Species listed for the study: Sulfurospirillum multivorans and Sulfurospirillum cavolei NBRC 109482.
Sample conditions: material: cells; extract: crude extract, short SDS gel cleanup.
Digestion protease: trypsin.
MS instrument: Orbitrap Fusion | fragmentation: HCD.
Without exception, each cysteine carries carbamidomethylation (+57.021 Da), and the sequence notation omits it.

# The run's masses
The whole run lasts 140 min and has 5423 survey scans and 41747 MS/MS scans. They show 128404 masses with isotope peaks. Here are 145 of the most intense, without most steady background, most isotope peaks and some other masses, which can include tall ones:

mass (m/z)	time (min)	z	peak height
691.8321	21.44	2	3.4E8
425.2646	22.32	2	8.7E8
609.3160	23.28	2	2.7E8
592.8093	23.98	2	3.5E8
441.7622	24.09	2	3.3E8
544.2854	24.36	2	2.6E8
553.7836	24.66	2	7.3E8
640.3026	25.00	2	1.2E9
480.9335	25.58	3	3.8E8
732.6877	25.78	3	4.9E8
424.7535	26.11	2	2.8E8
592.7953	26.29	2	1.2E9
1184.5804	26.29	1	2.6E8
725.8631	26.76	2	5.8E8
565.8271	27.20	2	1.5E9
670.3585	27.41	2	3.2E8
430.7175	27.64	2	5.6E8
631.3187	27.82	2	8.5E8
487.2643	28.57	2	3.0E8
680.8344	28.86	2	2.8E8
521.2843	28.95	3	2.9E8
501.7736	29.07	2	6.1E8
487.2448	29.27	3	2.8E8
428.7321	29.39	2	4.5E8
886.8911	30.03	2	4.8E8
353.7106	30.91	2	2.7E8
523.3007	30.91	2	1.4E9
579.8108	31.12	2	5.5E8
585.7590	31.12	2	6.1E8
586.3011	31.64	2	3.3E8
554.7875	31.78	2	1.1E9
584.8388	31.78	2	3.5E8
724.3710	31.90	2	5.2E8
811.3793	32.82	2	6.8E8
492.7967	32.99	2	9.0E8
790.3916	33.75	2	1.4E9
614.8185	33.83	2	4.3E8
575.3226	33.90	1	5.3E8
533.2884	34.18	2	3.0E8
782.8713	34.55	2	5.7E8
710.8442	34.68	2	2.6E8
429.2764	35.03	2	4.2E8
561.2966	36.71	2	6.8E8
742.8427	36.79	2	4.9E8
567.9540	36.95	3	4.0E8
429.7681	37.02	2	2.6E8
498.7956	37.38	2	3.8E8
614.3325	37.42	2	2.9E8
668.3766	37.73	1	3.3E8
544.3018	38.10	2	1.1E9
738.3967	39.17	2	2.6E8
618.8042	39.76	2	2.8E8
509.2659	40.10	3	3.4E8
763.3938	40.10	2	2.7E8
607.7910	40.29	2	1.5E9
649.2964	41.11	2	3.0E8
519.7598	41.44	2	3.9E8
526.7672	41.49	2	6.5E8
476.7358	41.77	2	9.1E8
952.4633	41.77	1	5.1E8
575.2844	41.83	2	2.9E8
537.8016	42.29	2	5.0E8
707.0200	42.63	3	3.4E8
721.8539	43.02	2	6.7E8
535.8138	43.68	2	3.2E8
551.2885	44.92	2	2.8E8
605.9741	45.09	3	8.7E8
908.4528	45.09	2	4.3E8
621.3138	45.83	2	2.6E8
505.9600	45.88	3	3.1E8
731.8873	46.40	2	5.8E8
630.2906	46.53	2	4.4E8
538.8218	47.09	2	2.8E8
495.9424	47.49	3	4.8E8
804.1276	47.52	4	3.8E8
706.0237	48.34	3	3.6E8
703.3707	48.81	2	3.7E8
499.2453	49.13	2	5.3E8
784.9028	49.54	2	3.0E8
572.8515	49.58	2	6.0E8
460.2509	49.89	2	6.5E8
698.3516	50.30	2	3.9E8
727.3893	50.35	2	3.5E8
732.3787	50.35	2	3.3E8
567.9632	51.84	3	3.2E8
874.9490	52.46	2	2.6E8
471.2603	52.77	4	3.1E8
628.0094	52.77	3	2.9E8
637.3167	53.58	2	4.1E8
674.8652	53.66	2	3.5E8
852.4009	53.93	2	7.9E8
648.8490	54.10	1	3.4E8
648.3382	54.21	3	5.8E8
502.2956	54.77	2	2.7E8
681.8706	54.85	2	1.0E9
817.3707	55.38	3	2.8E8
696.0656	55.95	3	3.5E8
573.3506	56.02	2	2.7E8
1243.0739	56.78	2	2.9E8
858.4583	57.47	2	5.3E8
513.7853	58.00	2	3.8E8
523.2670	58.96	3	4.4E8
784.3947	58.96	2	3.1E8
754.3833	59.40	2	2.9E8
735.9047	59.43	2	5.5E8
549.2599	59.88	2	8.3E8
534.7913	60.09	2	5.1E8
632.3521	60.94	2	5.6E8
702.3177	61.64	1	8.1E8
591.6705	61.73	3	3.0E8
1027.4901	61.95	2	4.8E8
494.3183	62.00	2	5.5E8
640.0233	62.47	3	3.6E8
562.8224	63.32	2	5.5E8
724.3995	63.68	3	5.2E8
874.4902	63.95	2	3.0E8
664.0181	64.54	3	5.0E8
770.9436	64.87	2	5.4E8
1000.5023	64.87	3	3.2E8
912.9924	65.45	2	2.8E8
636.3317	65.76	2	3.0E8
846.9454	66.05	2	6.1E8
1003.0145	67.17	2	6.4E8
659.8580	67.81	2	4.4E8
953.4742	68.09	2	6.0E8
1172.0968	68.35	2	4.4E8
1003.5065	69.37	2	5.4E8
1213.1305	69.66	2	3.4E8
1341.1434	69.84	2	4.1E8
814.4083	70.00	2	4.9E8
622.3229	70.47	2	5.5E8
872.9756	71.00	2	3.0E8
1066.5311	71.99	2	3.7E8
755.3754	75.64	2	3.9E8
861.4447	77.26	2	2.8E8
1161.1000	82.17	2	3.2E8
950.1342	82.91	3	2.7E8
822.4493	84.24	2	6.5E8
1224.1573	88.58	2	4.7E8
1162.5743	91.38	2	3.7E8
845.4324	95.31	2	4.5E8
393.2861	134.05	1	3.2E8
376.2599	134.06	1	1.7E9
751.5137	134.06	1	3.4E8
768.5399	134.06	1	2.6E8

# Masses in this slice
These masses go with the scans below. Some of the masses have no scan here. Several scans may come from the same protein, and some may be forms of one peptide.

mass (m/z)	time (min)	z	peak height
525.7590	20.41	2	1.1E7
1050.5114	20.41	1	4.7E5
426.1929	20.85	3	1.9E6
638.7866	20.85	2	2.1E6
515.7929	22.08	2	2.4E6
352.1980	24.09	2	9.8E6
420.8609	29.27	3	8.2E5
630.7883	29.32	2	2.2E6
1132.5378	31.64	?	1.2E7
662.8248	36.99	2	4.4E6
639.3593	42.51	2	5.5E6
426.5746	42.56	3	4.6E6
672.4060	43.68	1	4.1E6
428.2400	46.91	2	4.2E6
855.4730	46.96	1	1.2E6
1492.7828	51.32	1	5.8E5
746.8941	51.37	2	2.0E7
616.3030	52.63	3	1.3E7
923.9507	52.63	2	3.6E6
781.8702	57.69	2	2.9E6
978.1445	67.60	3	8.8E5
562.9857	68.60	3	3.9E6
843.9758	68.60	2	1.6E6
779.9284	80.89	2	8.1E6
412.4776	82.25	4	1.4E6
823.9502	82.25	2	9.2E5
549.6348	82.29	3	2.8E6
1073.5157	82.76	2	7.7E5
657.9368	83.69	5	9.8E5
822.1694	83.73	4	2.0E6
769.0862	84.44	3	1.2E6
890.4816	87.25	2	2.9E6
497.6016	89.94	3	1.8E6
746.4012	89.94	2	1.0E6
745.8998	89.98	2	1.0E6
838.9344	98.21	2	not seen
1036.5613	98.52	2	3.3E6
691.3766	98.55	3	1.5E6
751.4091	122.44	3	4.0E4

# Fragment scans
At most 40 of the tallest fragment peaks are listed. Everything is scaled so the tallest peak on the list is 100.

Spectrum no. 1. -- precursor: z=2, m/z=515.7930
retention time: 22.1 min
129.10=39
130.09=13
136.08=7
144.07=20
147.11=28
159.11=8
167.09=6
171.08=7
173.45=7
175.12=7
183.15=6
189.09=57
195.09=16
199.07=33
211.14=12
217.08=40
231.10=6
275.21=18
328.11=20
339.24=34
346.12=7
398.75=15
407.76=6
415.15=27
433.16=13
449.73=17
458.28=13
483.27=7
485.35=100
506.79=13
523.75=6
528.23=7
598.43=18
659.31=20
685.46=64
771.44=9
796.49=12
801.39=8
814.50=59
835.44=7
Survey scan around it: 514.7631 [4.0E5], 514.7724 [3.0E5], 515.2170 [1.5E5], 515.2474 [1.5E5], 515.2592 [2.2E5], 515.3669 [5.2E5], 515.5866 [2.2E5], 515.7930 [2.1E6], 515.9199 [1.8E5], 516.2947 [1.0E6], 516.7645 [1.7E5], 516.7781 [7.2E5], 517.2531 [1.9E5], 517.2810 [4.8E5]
Suggested sequence: DTESIPLKK, very high
From: site-specific DNA-methyltransferase (adenine-specific) (SMUL_0933, A0AA86AK44)
Ions assigned: y1-H2O (129.10), y1-NH3 (130.09), y1 (147.11), IP-CO internal (183.15), a2 (189.09), b2-H2O (199.07), IP internal (211.14), b2 (217.08), TE internal (231.10), y2 (275.21), b3-H2O (328.11), PLK internal (339.24), b3 (346.12), y7-H2O++ (398.75), y7++ (407.76), b4-H2O (415.15), b4 (433.16), y8++ (458.28), y4 (485.35), precursor-H2O++ (506.79), b5-H2O (528.23), y5 (598.43), y6 (685.46), y7-H2O (796.49), y7 (814.50)

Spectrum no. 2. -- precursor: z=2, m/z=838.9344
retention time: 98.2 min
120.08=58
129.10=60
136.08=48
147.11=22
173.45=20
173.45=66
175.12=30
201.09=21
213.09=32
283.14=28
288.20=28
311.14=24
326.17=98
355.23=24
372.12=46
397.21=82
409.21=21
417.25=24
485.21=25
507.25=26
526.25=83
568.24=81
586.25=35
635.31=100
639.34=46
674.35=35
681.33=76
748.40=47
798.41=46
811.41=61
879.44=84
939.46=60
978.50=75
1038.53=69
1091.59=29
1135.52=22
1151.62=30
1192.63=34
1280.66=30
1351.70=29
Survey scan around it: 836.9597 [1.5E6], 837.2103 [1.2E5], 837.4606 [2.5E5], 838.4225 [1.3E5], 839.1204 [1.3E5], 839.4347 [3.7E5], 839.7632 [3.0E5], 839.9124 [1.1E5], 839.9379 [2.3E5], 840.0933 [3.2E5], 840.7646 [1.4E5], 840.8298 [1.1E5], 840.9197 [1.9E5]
Suggested sequence: LSFFEVESIVMTFK, low
From: NTP transferase domain-containing protein (SMUL_2481, A0AA86AN62), if the peptide is right
Ions assigned: imm F (120.08), y1-H2O (129.10), y1 (147.11), b10 (1151.62)

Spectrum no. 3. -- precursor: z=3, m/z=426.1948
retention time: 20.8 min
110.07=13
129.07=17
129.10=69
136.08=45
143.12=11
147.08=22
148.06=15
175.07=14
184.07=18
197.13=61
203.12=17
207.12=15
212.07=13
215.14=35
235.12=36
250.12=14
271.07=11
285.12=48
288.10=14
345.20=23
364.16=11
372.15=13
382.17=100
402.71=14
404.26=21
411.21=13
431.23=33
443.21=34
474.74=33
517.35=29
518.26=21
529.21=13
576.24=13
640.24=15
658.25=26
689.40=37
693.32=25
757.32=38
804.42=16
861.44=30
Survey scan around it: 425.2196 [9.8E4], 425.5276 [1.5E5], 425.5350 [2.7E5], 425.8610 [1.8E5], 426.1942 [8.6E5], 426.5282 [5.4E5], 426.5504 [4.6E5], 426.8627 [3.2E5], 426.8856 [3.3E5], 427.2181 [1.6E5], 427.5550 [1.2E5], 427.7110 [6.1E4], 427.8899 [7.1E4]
Suggested sequence: NNYKVEM[+15.9949]PHE, very high
From: NTP transferase domain-containing protein (SMUL_2481, A0AA86AN62)
Ions assigned: imm H (110.07), imm Y (136.08), y1 (148.06), b2-NH3 (212.07), y2 (285.12), a3 (364.16), y3 (382.17), y7-CH4SO++ (411.21), y7++ (443.21), y4 (529.21), y5-H2O (640.24), y5 (658.25), y6-CH4SO (693.32), y6 (757.32)

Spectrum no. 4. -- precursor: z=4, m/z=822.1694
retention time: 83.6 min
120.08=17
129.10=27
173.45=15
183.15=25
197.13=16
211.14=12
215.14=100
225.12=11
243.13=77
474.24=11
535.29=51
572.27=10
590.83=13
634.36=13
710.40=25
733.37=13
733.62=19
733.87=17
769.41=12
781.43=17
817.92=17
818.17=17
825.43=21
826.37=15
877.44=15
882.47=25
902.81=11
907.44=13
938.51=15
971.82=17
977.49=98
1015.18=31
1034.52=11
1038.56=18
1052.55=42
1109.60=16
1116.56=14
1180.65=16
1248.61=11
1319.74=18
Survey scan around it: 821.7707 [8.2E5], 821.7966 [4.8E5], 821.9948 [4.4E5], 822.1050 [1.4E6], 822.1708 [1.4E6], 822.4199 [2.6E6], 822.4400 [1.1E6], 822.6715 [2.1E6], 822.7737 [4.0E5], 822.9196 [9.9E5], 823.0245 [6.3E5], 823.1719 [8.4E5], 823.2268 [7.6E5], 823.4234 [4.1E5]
Suggested sequence: EILPLSHHQYSNLTDEEVKNIDQFLFR, high
From: NTP transferase domain-containing protein (SMUL_2481, A0AA86AN62)
Ions assigned: imm F (120.08), LP-CO internal (183.15), LP internal (211.14), a2 (215.14), b2-H2O (225.12), b2 (243.13), y9++ (590.83), y5 (710.40), y24++++ (733.37), y24++++ isotope (733.62), y24++++ 2nd isotope (733.87), y12++ (769.41), precursor-NH3++++ (817.92), precursor-NH3++++ isotope (818.17), y6 (825.43), y14++ (877.44), y22+++ (907.44), y7 (938.51), y24+++ (977.49), y25+++ (1015.18), y17++ (1034.52), y8 (1052.55), y9 (1180.65), y20++ (1248.61)

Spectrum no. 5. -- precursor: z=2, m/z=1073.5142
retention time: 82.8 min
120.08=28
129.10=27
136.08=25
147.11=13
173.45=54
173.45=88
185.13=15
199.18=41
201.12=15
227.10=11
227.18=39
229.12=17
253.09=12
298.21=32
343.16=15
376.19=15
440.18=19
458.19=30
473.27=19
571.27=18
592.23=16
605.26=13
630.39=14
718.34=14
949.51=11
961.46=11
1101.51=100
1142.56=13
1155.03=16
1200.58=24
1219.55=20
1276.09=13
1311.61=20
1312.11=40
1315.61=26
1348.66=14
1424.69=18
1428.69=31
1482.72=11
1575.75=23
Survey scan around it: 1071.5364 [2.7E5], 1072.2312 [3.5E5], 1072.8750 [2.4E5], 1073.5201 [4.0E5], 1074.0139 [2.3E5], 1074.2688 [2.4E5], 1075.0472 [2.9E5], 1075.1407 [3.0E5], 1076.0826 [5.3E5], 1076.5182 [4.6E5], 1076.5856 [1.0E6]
Suggested sequence: GGDIDLFLDVPYSEDIYSK, very high
From: NTP transferase domain-containing protein (SMUL_2481, A0AA86AN62)
Ions assigned: imm F (120.08), y1-H2O (129.10), imm Y (136.08), y1 (147.11), b4 (343.16), DLF internal (376.19), b5-H2O (440.18), b5 (458.19), b6 (571.27), PYSED internal (592.23), b7 (718.34), y9 (1101.51), y10 (1200.58), y11 (1315.61), y12 (1428.69), y13 (1575.75)

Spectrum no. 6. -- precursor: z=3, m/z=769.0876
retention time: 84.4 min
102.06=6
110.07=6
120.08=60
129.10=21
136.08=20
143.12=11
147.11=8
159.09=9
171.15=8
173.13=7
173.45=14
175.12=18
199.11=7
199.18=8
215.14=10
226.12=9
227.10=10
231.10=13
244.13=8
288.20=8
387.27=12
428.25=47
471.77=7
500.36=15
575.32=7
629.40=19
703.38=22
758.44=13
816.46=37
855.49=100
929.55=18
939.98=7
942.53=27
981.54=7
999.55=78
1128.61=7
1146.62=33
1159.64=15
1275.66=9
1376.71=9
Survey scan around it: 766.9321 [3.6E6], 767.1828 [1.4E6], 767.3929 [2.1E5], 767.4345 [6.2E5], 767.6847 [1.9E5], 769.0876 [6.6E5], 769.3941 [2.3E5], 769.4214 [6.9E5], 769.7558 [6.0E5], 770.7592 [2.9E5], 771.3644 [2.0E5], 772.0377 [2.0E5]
Suggested sequence: DKLFAGALITEFGSPEEIVIR, very high
From: Protein-export membrane protein SecF (secF, A0AA86APY1)
Ions assigned: imm E (102.06), imm F (120.08), y1 (175.12), IT internal (215.14), b2-H2O (226.12), b2-NH3 (227.10), TE internal (231.10), b2 (244.13), y2 (288.20), y3 (387.27), y7++ (428.25), y8++ (471.77), y4 (500.36), b5 (575.32), y5 (629.40), b7 (703.38), y6 (758.44), b8 (816.46), y7 (855.49), b9 (929.55), y8 (942.53), y9-H2O (981.54), y9 (999.55), y10-H2O (1128.61), y10 (1146.62), b11 (1159.64), y11 (1275.66), y12 (1376.71)

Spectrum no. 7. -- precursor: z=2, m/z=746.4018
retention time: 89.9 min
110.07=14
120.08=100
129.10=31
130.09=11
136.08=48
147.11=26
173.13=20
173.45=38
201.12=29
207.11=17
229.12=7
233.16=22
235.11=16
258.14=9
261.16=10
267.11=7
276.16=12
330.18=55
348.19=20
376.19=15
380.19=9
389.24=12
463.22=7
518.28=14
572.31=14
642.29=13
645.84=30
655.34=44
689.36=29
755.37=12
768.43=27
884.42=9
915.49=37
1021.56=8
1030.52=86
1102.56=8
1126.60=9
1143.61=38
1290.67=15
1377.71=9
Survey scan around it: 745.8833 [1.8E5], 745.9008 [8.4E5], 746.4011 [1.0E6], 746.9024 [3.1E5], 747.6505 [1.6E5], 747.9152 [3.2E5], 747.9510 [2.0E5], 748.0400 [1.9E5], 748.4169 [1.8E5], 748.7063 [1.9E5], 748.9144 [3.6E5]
Suggested sequence: LSFLDFLHELEK picked at isotope +1, very high
From: NTP transferase domain-containing protein (SMUL_2481, A0AA86AN62)
Ions assigned: imm H (110.07), imm F (120.08), y1-H2O (129.10), y1-NH3 (130.09), y1 (147.11), a2 (173.13), b2 (201.12), SF-CO internal (207.11), LD internal (229.12), FL-CO internal (233.16), SF internal (235.11), y2-H2O (258.14), FL internal (261.16), HE internal (267.11), y2 (276.16), b3-H2O (330.18), b3 (348.19), FLD internal (376.19), LHE internal (380.19), y3 (389.24), SFLD internal (463.22), y4 (518.28), y9++ (572.31), y10++ (645.84), y5 (655.34), y11++ (689.36), y6 (768.43), y7 (915.49), y8 (1030.52), b9 (1102.56), y9 (1143.61), y10 (1290.67), y11 (1377.71)

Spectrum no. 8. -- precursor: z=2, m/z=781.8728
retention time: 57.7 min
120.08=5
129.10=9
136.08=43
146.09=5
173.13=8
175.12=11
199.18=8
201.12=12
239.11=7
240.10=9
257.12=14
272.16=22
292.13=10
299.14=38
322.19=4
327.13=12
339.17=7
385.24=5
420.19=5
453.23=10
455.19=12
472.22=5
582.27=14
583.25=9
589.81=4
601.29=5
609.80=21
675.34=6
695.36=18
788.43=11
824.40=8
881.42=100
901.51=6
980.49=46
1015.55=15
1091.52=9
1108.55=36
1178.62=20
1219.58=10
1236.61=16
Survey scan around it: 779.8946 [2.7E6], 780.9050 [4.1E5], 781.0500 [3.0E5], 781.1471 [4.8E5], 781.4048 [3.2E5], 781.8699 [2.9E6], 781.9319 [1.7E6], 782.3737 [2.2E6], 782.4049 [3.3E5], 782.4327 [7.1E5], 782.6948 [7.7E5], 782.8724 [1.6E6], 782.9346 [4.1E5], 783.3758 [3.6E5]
Suggested sequence: YYQQVGEIEMFR, very high
From: Uncharacterized protein (SMUL_0927, A0AA86AKM8)
Ions assigned: imm F (120.08), imm Y (136.08), y1 (175.12), QQ internal (257.12), YQ internal (292.13), a2 (299.14), y2 (322.19), b2 (327.13), YQQ internal (420.19), y3 (453.23), b3 (455.19), y4 (582.27), b4 (583.25), y10-H2O++ (609.80), y5 (695.36), y6 (824.40), y7 (881.42), y8 (980.49), y9-NH3 (1091.52), y9 (1108.55), y10-NH3 (1219.58), y10 (1236.61)
Probably co-isolated: SLAIYNLLEDQKR, 2+, precursor 781.93. Ions: b2 (201.12), b3 (272.16), b4 (385.24), y5 (675.34), y6 (788.43), y7 (901.51), y8 (1015.55), y9 (1178.62)

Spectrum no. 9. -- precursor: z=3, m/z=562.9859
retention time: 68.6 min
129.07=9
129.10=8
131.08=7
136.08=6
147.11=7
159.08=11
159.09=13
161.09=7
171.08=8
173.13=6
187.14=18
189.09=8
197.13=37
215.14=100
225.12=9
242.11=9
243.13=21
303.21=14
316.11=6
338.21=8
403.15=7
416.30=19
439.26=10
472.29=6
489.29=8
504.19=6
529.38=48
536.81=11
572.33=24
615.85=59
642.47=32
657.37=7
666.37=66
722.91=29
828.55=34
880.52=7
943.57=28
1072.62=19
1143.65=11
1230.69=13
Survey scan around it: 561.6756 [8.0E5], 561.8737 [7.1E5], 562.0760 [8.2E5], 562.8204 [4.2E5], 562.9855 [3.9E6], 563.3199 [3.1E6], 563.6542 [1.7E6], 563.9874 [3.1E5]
Suggested sequence: EILTSAEDWILLRK, very high
From: NTP transferase domain-containing protein (SMUL_2481, A0AA86AN62)
Ions assigned: y1-H2O (129.10), SA-CO internal (131.08), y1 (147.11), SA internal (159.08), imm W (159.09), TS-CO internal (161.09), TS-H2O internal (171.08), TS internal (189.09), a2 (215.14), b2-H2O (225.12), b2 (243.13), y2 (303.21), AED internal (316.11), b3-H2O (338.21), SAED internal (403.15), y3 (416.30), b4-H2O (439.26), y7++ (472.29), y4 (529.38), y8++ (536.81), y9++ (572.33), y10++ (615.85), y5 (642.47), y11-H2O++ (657.37), y11++ (666.37), y12++ (722.91), y6 (828.55), y7 (943.57), y8 (1072.62), y9 (1143.65), y10 (1230.69)

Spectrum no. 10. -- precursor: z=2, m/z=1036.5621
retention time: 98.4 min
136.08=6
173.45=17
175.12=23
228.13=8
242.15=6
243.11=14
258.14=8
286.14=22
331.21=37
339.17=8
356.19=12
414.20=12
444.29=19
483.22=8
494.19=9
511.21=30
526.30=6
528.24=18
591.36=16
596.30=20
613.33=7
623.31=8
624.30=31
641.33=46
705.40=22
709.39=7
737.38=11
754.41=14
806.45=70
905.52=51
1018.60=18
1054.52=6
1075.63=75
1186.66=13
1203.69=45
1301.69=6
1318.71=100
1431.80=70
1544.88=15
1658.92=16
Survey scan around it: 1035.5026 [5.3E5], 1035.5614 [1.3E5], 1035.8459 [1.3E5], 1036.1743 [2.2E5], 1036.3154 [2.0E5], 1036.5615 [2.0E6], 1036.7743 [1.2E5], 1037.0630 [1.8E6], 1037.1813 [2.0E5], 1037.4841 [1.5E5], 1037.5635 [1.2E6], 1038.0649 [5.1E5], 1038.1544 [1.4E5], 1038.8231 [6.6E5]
Suggested sequence: DGLQNLLDQGLVTNFLGVR, very high
From: Uncharacterized protein (SMUL_0927, A0AA86AKM8)
Ions assigned: y1 (175.12), NL internal (228.13), LQ internal (242.15), QN internal (243.11), a3 (258.14), b3 (286.14), y3 (331.21), LQN internal (356.19), b4 (414.20), y4 (444.29), b5-NH3 (511.21), b5 (528.24), y5 (591.36), a6 (613.33), b6-H2O (623.31), b6-NH3 (624.30), b6 (641.33), y6 (705.40), b7-NH3 (737.38), b7 (754.41), y7 (806.45), y8 (905.52), y9 (1018.60), b10 (1054.52), y10 (1075.63), y11-NH3 (1186.66), y11 (1203.69), y12-NH3 (1301.69), y12 (1318.71), y13 (1431.80), y14 (1544.88), y15 (1658.92)

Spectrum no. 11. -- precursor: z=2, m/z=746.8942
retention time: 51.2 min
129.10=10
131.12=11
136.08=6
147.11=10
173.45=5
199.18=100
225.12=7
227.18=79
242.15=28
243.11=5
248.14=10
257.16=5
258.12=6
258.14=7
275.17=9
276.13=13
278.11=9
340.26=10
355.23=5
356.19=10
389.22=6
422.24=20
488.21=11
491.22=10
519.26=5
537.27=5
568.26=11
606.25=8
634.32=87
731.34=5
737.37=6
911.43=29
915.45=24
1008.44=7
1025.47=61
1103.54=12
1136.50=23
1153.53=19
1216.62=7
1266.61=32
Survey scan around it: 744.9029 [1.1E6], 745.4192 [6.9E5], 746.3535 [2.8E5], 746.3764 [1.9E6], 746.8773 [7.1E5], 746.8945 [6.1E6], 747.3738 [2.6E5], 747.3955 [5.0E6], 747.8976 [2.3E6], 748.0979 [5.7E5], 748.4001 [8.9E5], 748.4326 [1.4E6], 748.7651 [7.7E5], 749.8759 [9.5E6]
Suggested sequence: LILQNYNPDFQK, very high
From: NTP transferase domain-containing protein (SMUL_2481, A0AA86AN62)
Ions assigned: y1-H2O (129.10), imm Y (136.08), y1 (147.11), a2 (199.18), b2 (227.18), LQ internal (242.15), QN internal (243.11), FQ-CO internal (248.14), y2-H2O (257.16), y2-NH3 (258.14), y2 (275.17), FQ internal (276.13), NY internal (278.11), b3 (340.26), ILQ internal (355.23), LQN internal (356.19), y3 (422.24), PDFQ internal (488.21), y4-H2O (519.26), y4 (537.27), y9-H2O++ (568.26), y5 (634.32), y6-NH3 (731.34), y7 (911.43), y8-NH3 (1008.44), y8 (1025.47), y9-NH3 (1136.50), y9 (1153.53), y10 (1266.61)

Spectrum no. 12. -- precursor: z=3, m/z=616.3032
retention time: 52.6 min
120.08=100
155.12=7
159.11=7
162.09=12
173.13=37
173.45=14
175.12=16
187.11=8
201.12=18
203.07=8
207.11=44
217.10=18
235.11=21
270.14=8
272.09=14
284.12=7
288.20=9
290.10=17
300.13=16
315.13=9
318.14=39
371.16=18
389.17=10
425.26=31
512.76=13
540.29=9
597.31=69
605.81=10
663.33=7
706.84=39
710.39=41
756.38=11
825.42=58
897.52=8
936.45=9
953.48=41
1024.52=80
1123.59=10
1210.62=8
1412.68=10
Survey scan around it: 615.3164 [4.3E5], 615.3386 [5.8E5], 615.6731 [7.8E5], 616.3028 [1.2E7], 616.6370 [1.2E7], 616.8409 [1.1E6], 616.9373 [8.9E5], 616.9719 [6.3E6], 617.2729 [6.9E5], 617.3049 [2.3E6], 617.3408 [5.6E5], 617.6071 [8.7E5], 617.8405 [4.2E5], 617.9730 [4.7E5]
Suggested sequence: FSTVSDSVAQDIGDHIR, very high
From: Protein-export membrane protein SecF (secF, A0AA86APY1)
Ions assigned: imm F (120.08), VS-CO internal (159.11), TV-CO internal (173.13), y1 (175.12), VS internal (187.11), TV internal (201.12), SD internal (203.07), a2 (207.11), b2-H2O (217.10), b2 (235.11), SDS-H2O internal (272.09), y2 (288.20), SDS internal (290.10), AQD internal (315.13), b3-H2O (318.14), VSDS internal (389.17), y3 (425.26), y9++ (512.76), y4 (540.29), y5 (597.31), y11++ (605.81), y12++ (663.33), y13++ (706.84), y6 (710.39), y14++ (756.38), y7 (825.42), y8-NH3 (936.45), y8 (953.48), y9 (1024.52), y10 (1123.59), y11 (1210.62), y13 (1412.68)

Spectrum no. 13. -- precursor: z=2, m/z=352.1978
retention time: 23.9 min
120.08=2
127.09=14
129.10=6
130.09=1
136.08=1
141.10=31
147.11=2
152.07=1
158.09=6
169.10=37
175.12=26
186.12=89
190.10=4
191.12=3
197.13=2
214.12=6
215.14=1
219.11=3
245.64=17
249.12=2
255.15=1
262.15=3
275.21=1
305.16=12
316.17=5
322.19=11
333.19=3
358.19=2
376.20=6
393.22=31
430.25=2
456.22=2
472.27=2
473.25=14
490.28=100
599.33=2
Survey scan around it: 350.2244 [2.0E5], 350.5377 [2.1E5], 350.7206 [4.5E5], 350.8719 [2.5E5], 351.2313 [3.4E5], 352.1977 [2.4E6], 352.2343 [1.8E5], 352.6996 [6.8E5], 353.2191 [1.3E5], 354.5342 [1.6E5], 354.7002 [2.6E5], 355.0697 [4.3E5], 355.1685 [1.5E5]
Suggested sequence: FGAGVPR, low
From: site-specific DNA-methyltransferase (adenine-specific) (SMUL_0933, A0AA86AK44), if the peptide is right
Ions assigned: imm F (120.08), y1-NH3 (158.09), y1 (175.12), y2-NH3 (255.15)

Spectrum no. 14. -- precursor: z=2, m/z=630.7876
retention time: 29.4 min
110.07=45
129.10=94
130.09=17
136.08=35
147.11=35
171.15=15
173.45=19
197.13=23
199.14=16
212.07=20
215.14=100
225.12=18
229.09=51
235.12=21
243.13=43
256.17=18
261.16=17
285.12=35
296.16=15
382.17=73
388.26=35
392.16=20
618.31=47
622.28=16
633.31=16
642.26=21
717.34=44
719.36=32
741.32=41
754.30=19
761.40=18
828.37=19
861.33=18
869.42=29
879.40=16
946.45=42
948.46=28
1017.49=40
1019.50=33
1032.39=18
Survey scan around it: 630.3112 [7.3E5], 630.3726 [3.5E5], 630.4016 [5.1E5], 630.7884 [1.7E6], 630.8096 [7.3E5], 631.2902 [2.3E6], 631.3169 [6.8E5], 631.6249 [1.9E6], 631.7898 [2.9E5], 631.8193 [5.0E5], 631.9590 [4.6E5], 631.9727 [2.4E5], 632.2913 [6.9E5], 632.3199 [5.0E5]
Against scan 3, the neutral mass is about 16.00 Da lighter. Recurring here: scan 3's y2 and y3. Shifted by that mass: scan 3's y5 to 642.26, y6 to 741.32.
Suggested sequence: NNYKVEMPHE, very high
From: NTP transferase domain-containing protein (SMUL_2481, A0AA86AN62)
Ions assigned: imm H (110.07), imm Y (136.08), b2-NH3 (212.07), b2 (229.09), y2 (285.12), y3 (382.17), b3 (392.16), precursor-NH3++ (622.28), y5 (642.26), y6 (741.32), y7 (869.42), b7 (879.40)
Probably co-isolated: HSEVEGDYDVKEEVEK, 3+, precursor 631.29. Ions: y1 (147.11), y5 (633.31), b7 (754.30), y6 (761.40), b9 (1032.39)

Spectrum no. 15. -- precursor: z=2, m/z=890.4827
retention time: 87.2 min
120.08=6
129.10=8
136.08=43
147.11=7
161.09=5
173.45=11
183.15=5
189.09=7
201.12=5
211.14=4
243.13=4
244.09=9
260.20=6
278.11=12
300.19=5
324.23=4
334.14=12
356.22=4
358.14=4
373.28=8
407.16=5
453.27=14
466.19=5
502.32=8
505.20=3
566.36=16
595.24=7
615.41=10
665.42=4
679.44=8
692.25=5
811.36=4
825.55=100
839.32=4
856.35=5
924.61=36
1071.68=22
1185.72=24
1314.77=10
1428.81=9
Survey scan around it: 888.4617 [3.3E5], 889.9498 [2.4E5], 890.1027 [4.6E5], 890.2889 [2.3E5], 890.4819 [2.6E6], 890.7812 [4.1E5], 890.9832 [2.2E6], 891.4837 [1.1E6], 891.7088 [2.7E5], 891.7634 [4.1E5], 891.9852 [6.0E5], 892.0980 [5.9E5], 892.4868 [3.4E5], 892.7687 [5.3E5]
Suggested sequence: TSYNENFVPILELLK, very high
From: Uncharacterized protein (SMUL_0927, A0AA86AKM8)
Ions assigned: imm F (120.08), y1-H2O (129.10), imm Y (136.08), y1 (147.11), a2 (161.09), PI-CO internal (183.15), b2 (189.09), PI internal (211.14), LE internal (243.13), NE internal (244.09), y2 (260.20), YN internal (278.11), PIL internal (324.23), b3-H2O (334.14), ILE internal (356.22), NEN internal (358.14), y3 (373.28), YNE internal (407.16), PILE internal (453.27), b4 (466.19), y4 (502.32), NENF internal (505.20), PILEL internal (566.36), b5 (595.24), y5 (615.41), PILELL internal (679.44), b6-NH3 (692.25), y7 (825.55), b7-NH3 (839.32), b7 (856.35), y8 (924.61), y9 (1071.68), y10 (1185.72), y11 (1314.77), y12 (1428.81)

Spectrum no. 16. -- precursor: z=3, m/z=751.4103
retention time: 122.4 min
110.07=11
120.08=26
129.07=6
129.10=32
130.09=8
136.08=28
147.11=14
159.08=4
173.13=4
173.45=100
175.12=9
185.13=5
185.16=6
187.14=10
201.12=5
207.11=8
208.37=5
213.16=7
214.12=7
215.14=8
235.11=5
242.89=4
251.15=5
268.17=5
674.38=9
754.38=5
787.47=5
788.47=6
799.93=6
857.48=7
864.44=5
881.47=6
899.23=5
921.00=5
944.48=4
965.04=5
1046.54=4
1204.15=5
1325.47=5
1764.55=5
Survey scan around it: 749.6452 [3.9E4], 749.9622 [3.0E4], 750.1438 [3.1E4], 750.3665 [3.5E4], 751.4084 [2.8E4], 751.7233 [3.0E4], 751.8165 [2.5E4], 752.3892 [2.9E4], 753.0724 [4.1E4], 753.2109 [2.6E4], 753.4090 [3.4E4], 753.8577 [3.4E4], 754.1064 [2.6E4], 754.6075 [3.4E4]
Suggested sequence: no reliable match

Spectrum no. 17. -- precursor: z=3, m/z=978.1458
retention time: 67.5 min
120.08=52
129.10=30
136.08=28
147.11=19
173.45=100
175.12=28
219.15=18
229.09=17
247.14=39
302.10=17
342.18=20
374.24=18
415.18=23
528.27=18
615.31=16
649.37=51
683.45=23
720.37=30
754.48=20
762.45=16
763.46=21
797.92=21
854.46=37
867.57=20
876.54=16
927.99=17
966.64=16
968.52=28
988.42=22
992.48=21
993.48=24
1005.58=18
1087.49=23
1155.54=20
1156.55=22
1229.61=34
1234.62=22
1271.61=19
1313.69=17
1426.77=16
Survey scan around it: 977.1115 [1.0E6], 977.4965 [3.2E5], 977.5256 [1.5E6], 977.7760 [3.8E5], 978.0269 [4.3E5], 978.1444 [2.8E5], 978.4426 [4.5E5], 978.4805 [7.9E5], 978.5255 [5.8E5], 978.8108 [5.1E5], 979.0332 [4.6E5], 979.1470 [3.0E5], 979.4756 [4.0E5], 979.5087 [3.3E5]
Suggested sequence: ADDTQKGGDIDLFLDVPYSEDIYSKK, low
From: NTP transferase domain-containing protein (SMUL_2481, A0AA86AN62), if the peptide is right
Ions assigned: imm F (120.08), y1-H2O (129.10), imm Y (136.08), y1 (147.11), b3 (302.10), y10++ (615.31), y10 (1229.61)

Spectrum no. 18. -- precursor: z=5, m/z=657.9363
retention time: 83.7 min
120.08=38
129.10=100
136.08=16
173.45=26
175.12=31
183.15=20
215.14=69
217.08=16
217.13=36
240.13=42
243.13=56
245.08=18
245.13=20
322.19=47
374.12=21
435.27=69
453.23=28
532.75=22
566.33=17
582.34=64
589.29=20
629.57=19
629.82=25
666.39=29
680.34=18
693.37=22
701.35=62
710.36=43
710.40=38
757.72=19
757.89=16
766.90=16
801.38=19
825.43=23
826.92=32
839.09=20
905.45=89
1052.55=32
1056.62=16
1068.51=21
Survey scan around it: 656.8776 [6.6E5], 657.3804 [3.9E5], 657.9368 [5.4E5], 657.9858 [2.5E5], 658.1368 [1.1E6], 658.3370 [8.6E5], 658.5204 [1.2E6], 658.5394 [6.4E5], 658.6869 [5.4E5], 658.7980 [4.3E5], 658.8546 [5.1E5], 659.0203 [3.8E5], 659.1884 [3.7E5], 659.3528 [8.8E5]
The same neutral mass as scan 4, at another charge and at about the same time. Recurring here: that scan's b2, y5, y6 and y8.
Suggested sequence: EILPLSHHQYSNLTDEEVKNIDQFLFR, high
From: NTP transferase domain-containing protein (SMUL_2481, A0AA86AN62)
Ions assigned: imm F (120.08), imm Y (136.08), y1 (175.12), a2 (215.14), TD internal (217.08), b2 (243.13), DE internal (245.08), y2 (322.19), DEE internal (374.12), y3 (435.27), y4 (582.34), y5-NH3 (693.37), b12-H2O++ (701.35), b12++ (710.36), y5 (710.40), b13-H2O++ (757.89), b13++ (766.90), y6 (825.43), y13++ (826.92), y8 (1052.55)

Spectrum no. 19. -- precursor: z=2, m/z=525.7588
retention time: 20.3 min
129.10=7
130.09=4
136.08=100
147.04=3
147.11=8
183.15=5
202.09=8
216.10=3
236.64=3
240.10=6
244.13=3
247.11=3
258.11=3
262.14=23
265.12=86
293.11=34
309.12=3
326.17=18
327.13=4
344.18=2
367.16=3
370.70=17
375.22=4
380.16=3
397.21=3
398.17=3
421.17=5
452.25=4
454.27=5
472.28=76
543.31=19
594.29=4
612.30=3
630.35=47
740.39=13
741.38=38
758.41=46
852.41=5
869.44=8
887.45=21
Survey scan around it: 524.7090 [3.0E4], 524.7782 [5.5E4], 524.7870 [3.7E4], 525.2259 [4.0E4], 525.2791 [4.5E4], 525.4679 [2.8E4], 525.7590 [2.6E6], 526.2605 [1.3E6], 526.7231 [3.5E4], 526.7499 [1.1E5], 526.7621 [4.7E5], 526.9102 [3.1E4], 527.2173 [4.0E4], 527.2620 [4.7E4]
Suggested sequence: YEQSAPIDK, very high
From: Protein-export membrane protein SecF (secF, A0AA86APY1)
Ions assigned: y1-H2O (129.10), y1-NH3 (130.09), imm Y (136.08), y1 (147.11), QS internal (216.10), y4++ (236.64), EQ-H2O internal (240.10), y2-H2O (244.13), EQ internal (258.11), y2 (262.14), a2 (265.12), b2 (293.11), PID internal (326.17), y7-H2O++ (370.70), y3 (375.22), APID internal (397.21), b3 (421.17), y4-H2O (454.27), y4 (472.28), y5 (543.31), y6 (630.35), y7-H2O (740.39), y7-NH3 (741.38), y7 (758.41), y8-H2O (869.44), y8 (887.45)

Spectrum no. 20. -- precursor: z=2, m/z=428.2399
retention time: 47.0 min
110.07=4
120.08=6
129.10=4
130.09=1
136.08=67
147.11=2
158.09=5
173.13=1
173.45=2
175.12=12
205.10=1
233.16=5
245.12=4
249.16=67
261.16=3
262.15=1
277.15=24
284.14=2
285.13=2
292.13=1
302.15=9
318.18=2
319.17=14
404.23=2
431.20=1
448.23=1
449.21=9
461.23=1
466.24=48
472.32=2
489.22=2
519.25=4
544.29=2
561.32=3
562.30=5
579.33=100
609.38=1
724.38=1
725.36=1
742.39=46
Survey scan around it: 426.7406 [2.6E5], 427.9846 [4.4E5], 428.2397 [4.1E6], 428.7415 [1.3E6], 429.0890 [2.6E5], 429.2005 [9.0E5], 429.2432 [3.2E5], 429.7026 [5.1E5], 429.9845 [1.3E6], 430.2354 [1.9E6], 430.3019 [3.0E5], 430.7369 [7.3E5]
Suggested sequence: IYLFGSR, very high
From: NTP transferase domain-containing protein (SMUL_2481, A0AA86AN62)
Ions assigned: imm F (120.08), imm Y (136.08), y1-NH3 (158.09), y1 (175.12), FG internal (205.10), LF-CO internal (233.16), y2-NH3 (245.12), a2 (249.16), LF internal (261.16), y2 (262.15), b2 (277.15), FGS internal (292.13), y3-NH3 (302.15), LFG internal (318.18), y3 (319.17), y4-H2O (448.23), y4-NH3 (449.21), y4 (466.24), y5-H2O (561.32), y5-NH3 (562.30), y5 (579.33), y6-H2O (724.38), y6-NH3 (725.36), y6 (742.39)

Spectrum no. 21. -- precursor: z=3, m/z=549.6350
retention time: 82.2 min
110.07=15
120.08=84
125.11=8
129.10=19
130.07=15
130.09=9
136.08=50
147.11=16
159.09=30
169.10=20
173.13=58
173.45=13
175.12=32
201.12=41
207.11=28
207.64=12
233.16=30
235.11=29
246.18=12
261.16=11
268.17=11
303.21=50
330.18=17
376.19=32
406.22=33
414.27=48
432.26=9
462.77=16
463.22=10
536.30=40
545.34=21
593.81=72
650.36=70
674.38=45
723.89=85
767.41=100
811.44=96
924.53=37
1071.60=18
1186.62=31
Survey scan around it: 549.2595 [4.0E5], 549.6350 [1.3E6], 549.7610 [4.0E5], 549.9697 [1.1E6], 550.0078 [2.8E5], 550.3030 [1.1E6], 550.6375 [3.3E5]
Suggested sequence: LSFLDFLHELEKR, very high
From: NTP transferase domain-containing protein (SMUL_2481, A0AA86AN62)
Ions assigned: imm H (110.07), imm F (120.08), a2 (173.13), y1 (175.12), b2 (201.12), SF-CO internal (207.11), FL-CO internal (233.16), SF internal (235.11), FL internal (261.16), y2 (303.21), b3-H2O (330.18), FLD internal (376.19), y6++ (406.22), y3 (432.26), y7++ (462.77), SFLD internal (463.22), y8++ (536.30), y4 (545.34), y9++ (593.81), y10++ (650.36), y5 (674.38), y11++ (723.89), y12++ (767.41), y6 (811.44), y7 (924.53), y8 (1071.60), y9 (1186.62)

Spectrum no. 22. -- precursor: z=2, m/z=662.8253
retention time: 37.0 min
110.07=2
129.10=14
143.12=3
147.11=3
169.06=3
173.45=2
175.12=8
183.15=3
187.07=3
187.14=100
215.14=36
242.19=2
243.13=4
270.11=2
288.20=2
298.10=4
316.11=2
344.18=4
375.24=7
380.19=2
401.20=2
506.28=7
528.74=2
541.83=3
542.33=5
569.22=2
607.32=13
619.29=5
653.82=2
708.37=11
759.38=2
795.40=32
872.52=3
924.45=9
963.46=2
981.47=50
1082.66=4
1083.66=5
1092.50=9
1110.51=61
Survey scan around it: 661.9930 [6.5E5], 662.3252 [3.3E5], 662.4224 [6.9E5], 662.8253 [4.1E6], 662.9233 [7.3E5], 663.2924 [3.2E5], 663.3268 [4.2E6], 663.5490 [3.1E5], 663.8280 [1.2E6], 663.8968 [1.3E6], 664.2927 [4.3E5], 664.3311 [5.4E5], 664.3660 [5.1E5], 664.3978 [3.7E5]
Suggested sequence: TLEGESTTMSLR, very high
From: Uncharacterized protein (SMUL_0927, A0AA86AKM8)
Ions assigned: EG-H2O internal (169.06), y1 (175.12), EG internal (187.07), a2 (187.14), b2 (215.14), LE internal (243.13), y2 (288.20), EGE-H2O internal (298.10), EGE internal (316.11), b3 (344.18), y3 (375.24), b4 (401.20), y4 (506.28), y5 (607.32), precursor-H2O++ (653.82), y6 (708.37), y7 (795.40), y8 (924.45), y9-H2O (963.46), y9 (981.47), y10-H2O (1092.50), y10 (1110.51)

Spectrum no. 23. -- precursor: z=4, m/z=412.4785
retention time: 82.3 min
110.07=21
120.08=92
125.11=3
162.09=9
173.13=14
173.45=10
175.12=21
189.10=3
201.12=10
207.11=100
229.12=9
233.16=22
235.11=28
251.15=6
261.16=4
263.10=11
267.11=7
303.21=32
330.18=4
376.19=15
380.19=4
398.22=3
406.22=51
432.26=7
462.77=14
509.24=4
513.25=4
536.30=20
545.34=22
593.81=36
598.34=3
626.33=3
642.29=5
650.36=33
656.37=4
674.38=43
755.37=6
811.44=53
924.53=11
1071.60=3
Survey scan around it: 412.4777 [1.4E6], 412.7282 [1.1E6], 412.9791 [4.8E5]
The same neutral mass as scan 21, at another charge and at about the same time. Shared peaks include scan 21's y6, y6++, y7, y7++, y8, y8++, y9++ and y10++.
Suggested sequence: LSFLDFLHELEKR, very high
From: NTP transferase domain-containing protein (SMUL_2481, A0AA86AN62)
Ions assigned: imm H (110.07), imm F (120.08), a2 (173.13), y1 (175.12), b2 (201.12), SF-CO internal (207.11), LD internal (229.12), FL-CO internal (233.16), SF internal (235.11), LH internal (251.15), FL internal (261.16), DF internal (263.10), HE internal (267.11), y2 (303.21), b3-H2O (330.18), FLD internal (376.19), LHE internal (380.19), FLH internal (398.22), y6++ (406.22), y3 (432.26), y7++ (462.77), HELE internal (509.24), DFLH internal (513.25), y8++ (536.30), y4 (545.34), y9++ (593.81), y10++ (650.36), y5-H2O (656.37), y5 (674.38), y6 (811.44), y7 (924.53), y8 (1071.60)

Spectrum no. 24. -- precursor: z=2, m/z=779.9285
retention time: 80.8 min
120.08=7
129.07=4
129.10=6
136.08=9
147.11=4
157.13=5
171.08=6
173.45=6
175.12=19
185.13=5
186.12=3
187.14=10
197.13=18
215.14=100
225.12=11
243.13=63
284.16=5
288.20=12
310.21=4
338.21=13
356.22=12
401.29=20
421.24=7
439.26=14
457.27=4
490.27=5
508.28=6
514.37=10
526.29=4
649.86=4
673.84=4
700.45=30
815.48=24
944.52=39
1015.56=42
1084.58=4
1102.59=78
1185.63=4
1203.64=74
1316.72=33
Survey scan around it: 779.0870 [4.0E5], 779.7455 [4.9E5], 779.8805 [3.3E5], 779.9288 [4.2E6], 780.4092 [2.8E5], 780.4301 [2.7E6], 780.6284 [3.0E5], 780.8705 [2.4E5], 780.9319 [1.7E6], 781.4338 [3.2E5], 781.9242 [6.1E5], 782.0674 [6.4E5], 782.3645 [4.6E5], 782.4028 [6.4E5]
Compared with scan 9, the neutral mass is about 128.09 Da lighter. Recurring here: that scan's b2. Shifted by that mass: that scan's y2 to 175.12 (y1 here), y3 to 288.20 (y2 here), y4 to 401.29 (y3 here), y5 to 514.37 (y4 here), y6 to 700.45 (y5 here).
Suggested sequence: EILTSAEDWILLR, very high
From: NTP transferase domain-containing protein (SMUL_2481, A0AA86AN62)
Ions assigned: y1 (175.12), a2 (215.14), b2-H2O (225.12), b2 (243.13), y2 (288.20), b3-H2O (338.21), b3 (356.22), y3 (401.29), b4-H2O (439.26), b4 (457.27), y4 (514.37), b5-H2O (526.29), y11-H2O++ (649.86), y5 (700.45), y6 (815.48), y7 (944.52), y8 (1015.56), y9-H2O (1084.58), y9 (1102.59), y10-H2O (1185.63), y10 (1203.64), y11 (1316.72)

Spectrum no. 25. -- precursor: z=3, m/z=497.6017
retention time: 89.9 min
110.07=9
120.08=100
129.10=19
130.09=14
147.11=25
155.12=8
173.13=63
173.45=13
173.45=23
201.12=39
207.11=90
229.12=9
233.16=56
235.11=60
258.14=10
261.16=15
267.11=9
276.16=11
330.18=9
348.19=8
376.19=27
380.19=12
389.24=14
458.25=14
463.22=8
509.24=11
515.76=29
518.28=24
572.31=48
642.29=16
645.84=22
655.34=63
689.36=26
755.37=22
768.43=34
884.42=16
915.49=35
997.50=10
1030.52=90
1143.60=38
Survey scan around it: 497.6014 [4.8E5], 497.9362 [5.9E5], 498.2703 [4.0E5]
Against scan 21, this peptide measures about 156.10 Da lighter. Recurring here: that scan's b2. Moved by the same mass: scan 21's y2 to 147.11 (y1 here), y3 to 276.16 (y2 here), y4 to 389.24 (y3 here), y5 to 518.28 (y4 here), y6 to 655.34 (y5 here).
Suggested sequence: LSFLDFLHELEK, very high
From: NTP transferase domain-containing protein (SMUL_2481, A0AA86AN62)
Ions assigned: imm H (110.07), imm F (120.08), y1-H2O (129.10), y1-NH3 (130.09), y1 (147.11), a2 (173.13), b2 (201.12), SF-CO internal (207.11), LD internal (229.12), FL-CO internal (233.16), SF internal (235.11), y2-H2O (258.14), FL internal (261.16), HE internal (267.11), y2 (276.16), b3-H2O (330.18), b3 (348.19), FLD internal (376.19), LHE internal (380.19), y3 (389.24), y7++ (458.25), SFLD internal (463.22), HELE internal (509.24), y8++ (515.76), y4 (518.28), y9++ (572.31), y10++ (645.84), y5 (655.34), y11++ (689.36), y6 (768.43), y7 (915.49), y8 (1030.52), y9 (1143.60)

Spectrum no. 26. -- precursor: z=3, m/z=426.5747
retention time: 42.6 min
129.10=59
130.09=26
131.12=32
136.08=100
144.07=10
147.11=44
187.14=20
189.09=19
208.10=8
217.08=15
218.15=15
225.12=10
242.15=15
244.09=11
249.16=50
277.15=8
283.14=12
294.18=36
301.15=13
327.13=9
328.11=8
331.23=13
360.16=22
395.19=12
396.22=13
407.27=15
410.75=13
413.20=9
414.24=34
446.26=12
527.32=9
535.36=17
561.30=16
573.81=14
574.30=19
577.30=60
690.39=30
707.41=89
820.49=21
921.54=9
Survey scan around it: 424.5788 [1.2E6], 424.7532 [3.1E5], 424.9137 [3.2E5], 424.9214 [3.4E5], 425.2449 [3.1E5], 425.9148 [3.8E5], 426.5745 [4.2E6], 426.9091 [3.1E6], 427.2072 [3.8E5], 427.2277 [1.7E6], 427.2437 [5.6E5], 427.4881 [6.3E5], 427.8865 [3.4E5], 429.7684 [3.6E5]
Suggested sequence: LQDTIGDKIFK, very high
From: NTP transferase domain-containing protein (SMUL_2481, A0AA86AN62)
Ions assigned: y1-H2O (129.10), y1-NH3 (130.09), y1 (147.11), b2-NH3 (225.12), b2 (242.15), y2-NH3 (277.15), y2 (294.18), GDK internal (301.15), y3 (407.27), y7++ (410.75), IGDK internal (414.24), y4 (535.36), y10-H2O++ (573.81), y10-NH3++ (574.30), y6-NH3 (690.39), y6 (707.41), y7 (820.49), y8 (921.54)

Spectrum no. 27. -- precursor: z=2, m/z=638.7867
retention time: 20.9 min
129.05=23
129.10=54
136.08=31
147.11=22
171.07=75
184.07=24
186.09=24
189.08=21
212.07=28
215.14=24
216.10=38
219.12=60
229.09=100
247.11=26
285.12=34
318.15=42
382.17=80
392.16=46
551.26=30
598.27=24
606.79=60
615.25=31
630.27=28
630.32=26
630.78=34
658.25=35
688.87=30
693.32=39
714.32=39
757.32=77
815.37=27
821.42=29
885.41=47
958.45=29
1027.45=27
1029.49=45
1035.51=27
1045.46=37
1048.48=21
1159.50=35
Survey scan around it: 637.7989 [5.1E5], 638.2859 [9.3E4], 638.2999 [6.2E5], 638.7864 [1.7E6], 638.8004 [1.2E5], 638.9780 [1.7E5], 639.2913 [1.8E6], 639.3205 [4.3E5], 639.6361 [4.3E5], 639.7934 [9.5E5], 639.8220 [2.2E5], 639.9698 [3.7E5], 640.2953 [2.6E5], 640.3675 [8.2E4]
The same neutral mass as scan 3, at another charge and at about the same time. The peaks in common include that scan's y2, y3, y5 and y6.
Suggested sequence: NNYKVEM[+15.9949]PHE, very high
From: NTP transferase domain-containing protein (SMUL_2481, A0AA86AN62)
Ions assigned: imm Y (136.08), b2-NH3 (212.07), b2 (229.09), y2 (285.12), y3 (382.17), b3 (392.16), precursor-CH4SO++ (606.79), precursor-NH3++ (630.27), precursor-NH3++ isotope (630.78), y5 (658.25), y6-CH4SO (693.32), y6 (757.32), y7-CH4SO (821.42), y7 (885.41), y8 (1048.48)

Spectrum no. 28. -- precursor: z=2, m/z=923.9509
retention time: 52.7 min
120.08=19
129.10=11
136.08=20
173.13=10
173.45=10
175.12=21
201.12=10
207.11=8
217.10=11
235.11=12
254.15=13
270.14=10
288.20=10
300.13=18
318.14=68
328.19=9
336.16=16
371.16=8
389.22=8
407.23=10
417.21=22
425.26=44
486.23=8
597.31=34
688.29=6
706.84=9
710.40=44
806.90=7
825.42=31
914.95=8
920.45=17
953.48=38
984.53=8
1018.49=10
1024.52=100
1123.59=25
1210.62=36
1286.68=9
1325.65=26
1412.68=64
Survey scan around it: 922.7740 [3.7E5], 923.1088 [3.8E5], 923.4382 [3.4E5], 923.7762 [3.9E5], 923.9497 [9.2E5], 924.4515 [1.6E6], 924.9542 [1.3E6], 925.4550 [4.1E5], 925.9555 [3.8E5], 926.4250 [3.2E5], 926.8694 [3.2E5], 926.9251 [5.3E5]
The same neutral mass as scan 12, at another charge and at about the same time. Recurring here: that scan's y6, y7, y8, y9, y10, y11, y13 and y13++.
Suggested sequence: FSTVSDSVAQDIGDHIR, very high
From: Protein-export membrane protein SecF (secF, A0AA86APY1)
Ions assigned: imm F (120.08), TV-CO internal (173.13), y1 (175.12), TV internal (201.12), a2 (207.11), b2-H2O (217.10), b2 (235.11), y2 (288.20), b3-H2O (318.14), b3 (336.16), b4-H2O (417.21), y3 (425.26), y5 (597.31), y13++ (706.84), y6 (710.40), y15++ (806.90), y7 (825.42), precursor-H2O++ (914.95), y8 (953.48), y9 (1024.52), y10 (1123.59), y11 (1210.62), y12 (1325.65), y13 (1412.68)

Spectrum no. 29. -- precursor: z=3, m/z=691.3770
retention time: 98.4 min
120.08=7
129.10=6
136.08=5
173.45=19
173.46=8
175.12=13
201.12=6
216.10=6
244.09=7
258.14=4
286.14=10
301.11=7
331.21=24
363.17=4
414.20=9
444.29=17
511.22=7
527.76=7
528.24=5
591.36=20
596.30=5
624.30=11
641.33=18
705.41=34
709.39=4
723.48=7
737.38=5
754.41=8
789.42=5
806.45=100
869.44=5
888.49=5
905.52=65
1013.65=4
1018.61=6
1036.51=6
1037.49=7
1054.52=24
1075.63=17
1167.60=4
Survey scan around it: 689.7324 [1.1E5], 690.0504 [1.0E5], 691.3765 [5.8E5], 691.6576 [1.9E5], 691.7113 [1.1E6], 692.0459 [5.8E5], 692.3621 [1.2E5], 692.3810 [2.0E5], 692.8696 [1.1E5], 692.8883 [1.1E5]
Same neutral mass as scan 10, in a different charge state and at about the same time. The peaks in common include that scan's y3, y4, y5, y6, y7, y8, y9 and y10.
Suggested sequence: DGLQNLLDQGLVTNFLGVR, very high
From: Uncharacterized protein (SMUL_0927, A0AA86AKM8)
Ions assigned: imm F (120.08), y1 (175.12), VT internal (201.12), TN internal (216.10), DQ internal (244.09), a3 (258.14), b3 (286.14), DQG internal (301.11), y3 (331.21), TNF internal (363.17), b4 (414.20), y4 (444.29), b5-NH3 (511.22), b5 (528.24), y5 (591.36), b6-NH3 (624.30), b6 (641.33), y6 (705.41), b7-NH3 (737.38), b7 (754.41), y7-NH3 (789.42), y7 (806.45), b8 (869.44), y8-NH3 (888.49), y8 (905.52), y9 (1018.61), b10-H2O (1036.51), b10-NH3 (1037.49), b10 (1054.52), y10 (1075.63), b11 (1167.60)

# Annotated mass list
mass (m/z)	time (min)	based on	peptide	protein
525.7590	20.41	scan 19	YEQSAPIDK	secF
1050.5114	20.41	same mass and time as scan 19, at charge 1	YEQSAPIDK	secF
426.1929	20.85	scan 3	NNYKVEM[+15.9949]PHE	NTP transferase domain-containing protein (A0AA86AN62)
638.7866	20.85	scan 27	NNYKVEM[+15.9949]PHE	NTP transferase domain-containing protein (A0AA86AN62)
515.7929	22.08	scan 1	DTESIPLKK	site-specific DNA-methyltransferase (adenine-specific) (A0AA86AK44)
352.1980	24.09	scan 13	FGAGVPR (uncertain)	site-specific DNA-methyltransferase (adenine-specific) (A0AA86AK44), if the peptide is right
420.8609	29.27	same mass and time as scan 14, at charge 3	NNYKVEMPHE	NTP transferase domain-containing protein (A0AA86AN62)
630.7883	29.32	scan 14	NNYKVEMPHE	NTP transferase domain-containing protein (A0AA86AN62)
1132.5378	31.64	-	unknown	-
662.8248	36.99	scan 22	TLEGESTTMSLR	Uncharacterized protein (A0AA86AKM8)
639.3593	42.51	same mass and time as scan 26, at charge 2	LQDTIGDKIFK	NTP transferase domain-containing protein (A0AA86AN62)
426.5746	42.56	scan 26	LQDTIGDKIFK	NTP transferase domain-containing protein (A0AA86AN62)
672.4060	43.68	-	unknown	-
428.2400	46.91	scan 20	IYLFGSR	NTP transferase domain-containing protein (A0AA86AN62)
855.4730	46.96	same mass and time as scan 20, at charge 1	IYLFGSR	NTP transferase domain-containing protein (A0AA86AN62)
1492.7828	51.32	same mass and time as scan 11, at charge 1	LILQNYNPDFQK	NTP transferase domain-containing protein (A0AA86AN62)
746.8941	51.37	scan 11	LILQNYNPDFQK	NTP transferase domain-containing protein (A0AA86AN62)
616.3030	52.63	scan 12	FSTVSDSVAQDIGDHIR	secF
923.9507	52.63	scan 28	FSTVSDSVAQDIGDHIR	secF
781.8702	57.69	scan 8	YYQQVGEIEMFR	Uncharacterized protein (A0AA86AKM8)
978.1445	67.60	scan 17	ADDTQKGGDIDLFLDVPYSEDIYSKK (uncertain)	NTP transferase domain-containing protein (A0AA86AN62), if the peptide is right
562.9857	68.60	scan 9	EILTSAEDWILLRK	NTP transferase domain-containing protein (A0AA86AN62)
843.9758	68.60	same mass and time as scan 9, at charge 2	EILTSAEDWILLRK	NTP transferase domain-containing protein (A0AA86AN62)
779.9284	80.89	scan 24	EILTSAEDWILLR	NTP transferase domain-containing protein (A0AA86AN62)
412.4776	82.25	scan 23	LSFLDFLHELEKR	NTP transferase domain-containing protein (A0AA86AN62)
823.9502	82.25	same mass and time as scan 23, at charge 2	LSFLDFLHELEKR	NTP transferase domain-containing protein (A0AA86AN62)
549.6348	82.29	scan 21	LSFLDFLHELEKR	NTP transferase domain-containing protein (A0AA86AN62)
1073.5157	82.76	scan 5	GGDIDLFLDVPYSEDIYSK	NTP transferase domain-containing protein (A0AA86AN62)
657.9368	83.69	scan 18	EILPLSHHQYSNLTDEEVKNIDQFLFR	NTP transferase domain-containing protein (A0AA86AN62)
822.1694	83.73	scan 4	EILPLSHHQYSNLTDEEVKNIDQFLFR	NTP transferase domain-containing protein (A0AA86AN62)
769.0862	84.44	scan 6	DKLFAGALITEFGSPEEIVIR	secF
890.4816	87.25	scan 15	TSYNENFVPILELLK	Uncharacterized protein (A0AA86AKM8)
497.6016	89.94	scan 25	LSFLDFLHELEK	NTP transferase domain-containing protein (A0AA86AN62)
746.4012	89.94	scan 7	LSFLDFLHELEK picked at isotope +1	NTP transferase domain-containing protein (A0AA86AN62)
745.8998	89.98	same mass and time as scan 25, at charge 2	LSFLDFLHELEK	NTP transferase domain-containing protein (A0AA86AN62)
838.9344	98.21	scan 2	LSFFEVESIVMTFK (uncertain)	NTP transferase domain-containing protein (A0AA86AN62), if the peptide is right
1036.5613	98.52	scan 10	DGLQNLLDQGLVTNFLGVR	Uncharacterized protein (A0AA86AKM8)
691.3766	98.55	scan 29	DGLQNLLDQGLVTNFLGVR	Uncharacterized protein (A0AA86AKM8)
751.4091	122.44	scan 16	unknown	-

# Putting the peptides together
- Scans 3, 4, 5, 7, 9, 11, 14, 18, 20, 21, 23, 24, 25, 26 and 27: 10 peptides of NTP transferase domain-containing protein (SMUL_2481, A0AA86AN62). These scans cover residues 24-30, 37-55, 125-151, 155-204 and 243-252 of its 252 residues. Scans 2 and 17 may belong here too.
- Scans 6, 12, 19 and 28: 3 peptides of Protein-export membrane protein SecF (secF, A0AA86APY1). These scans cover residues 55-63 and 71-108 of its 323 residues.
- Scans 8, 10, 15, 22 and 29: 4 peptides of Uncharacterized protein (SMUL_0927, A0AA86AKM8). These scans cover residues 68-98, 105-116 and 255-269 of its 310 residues.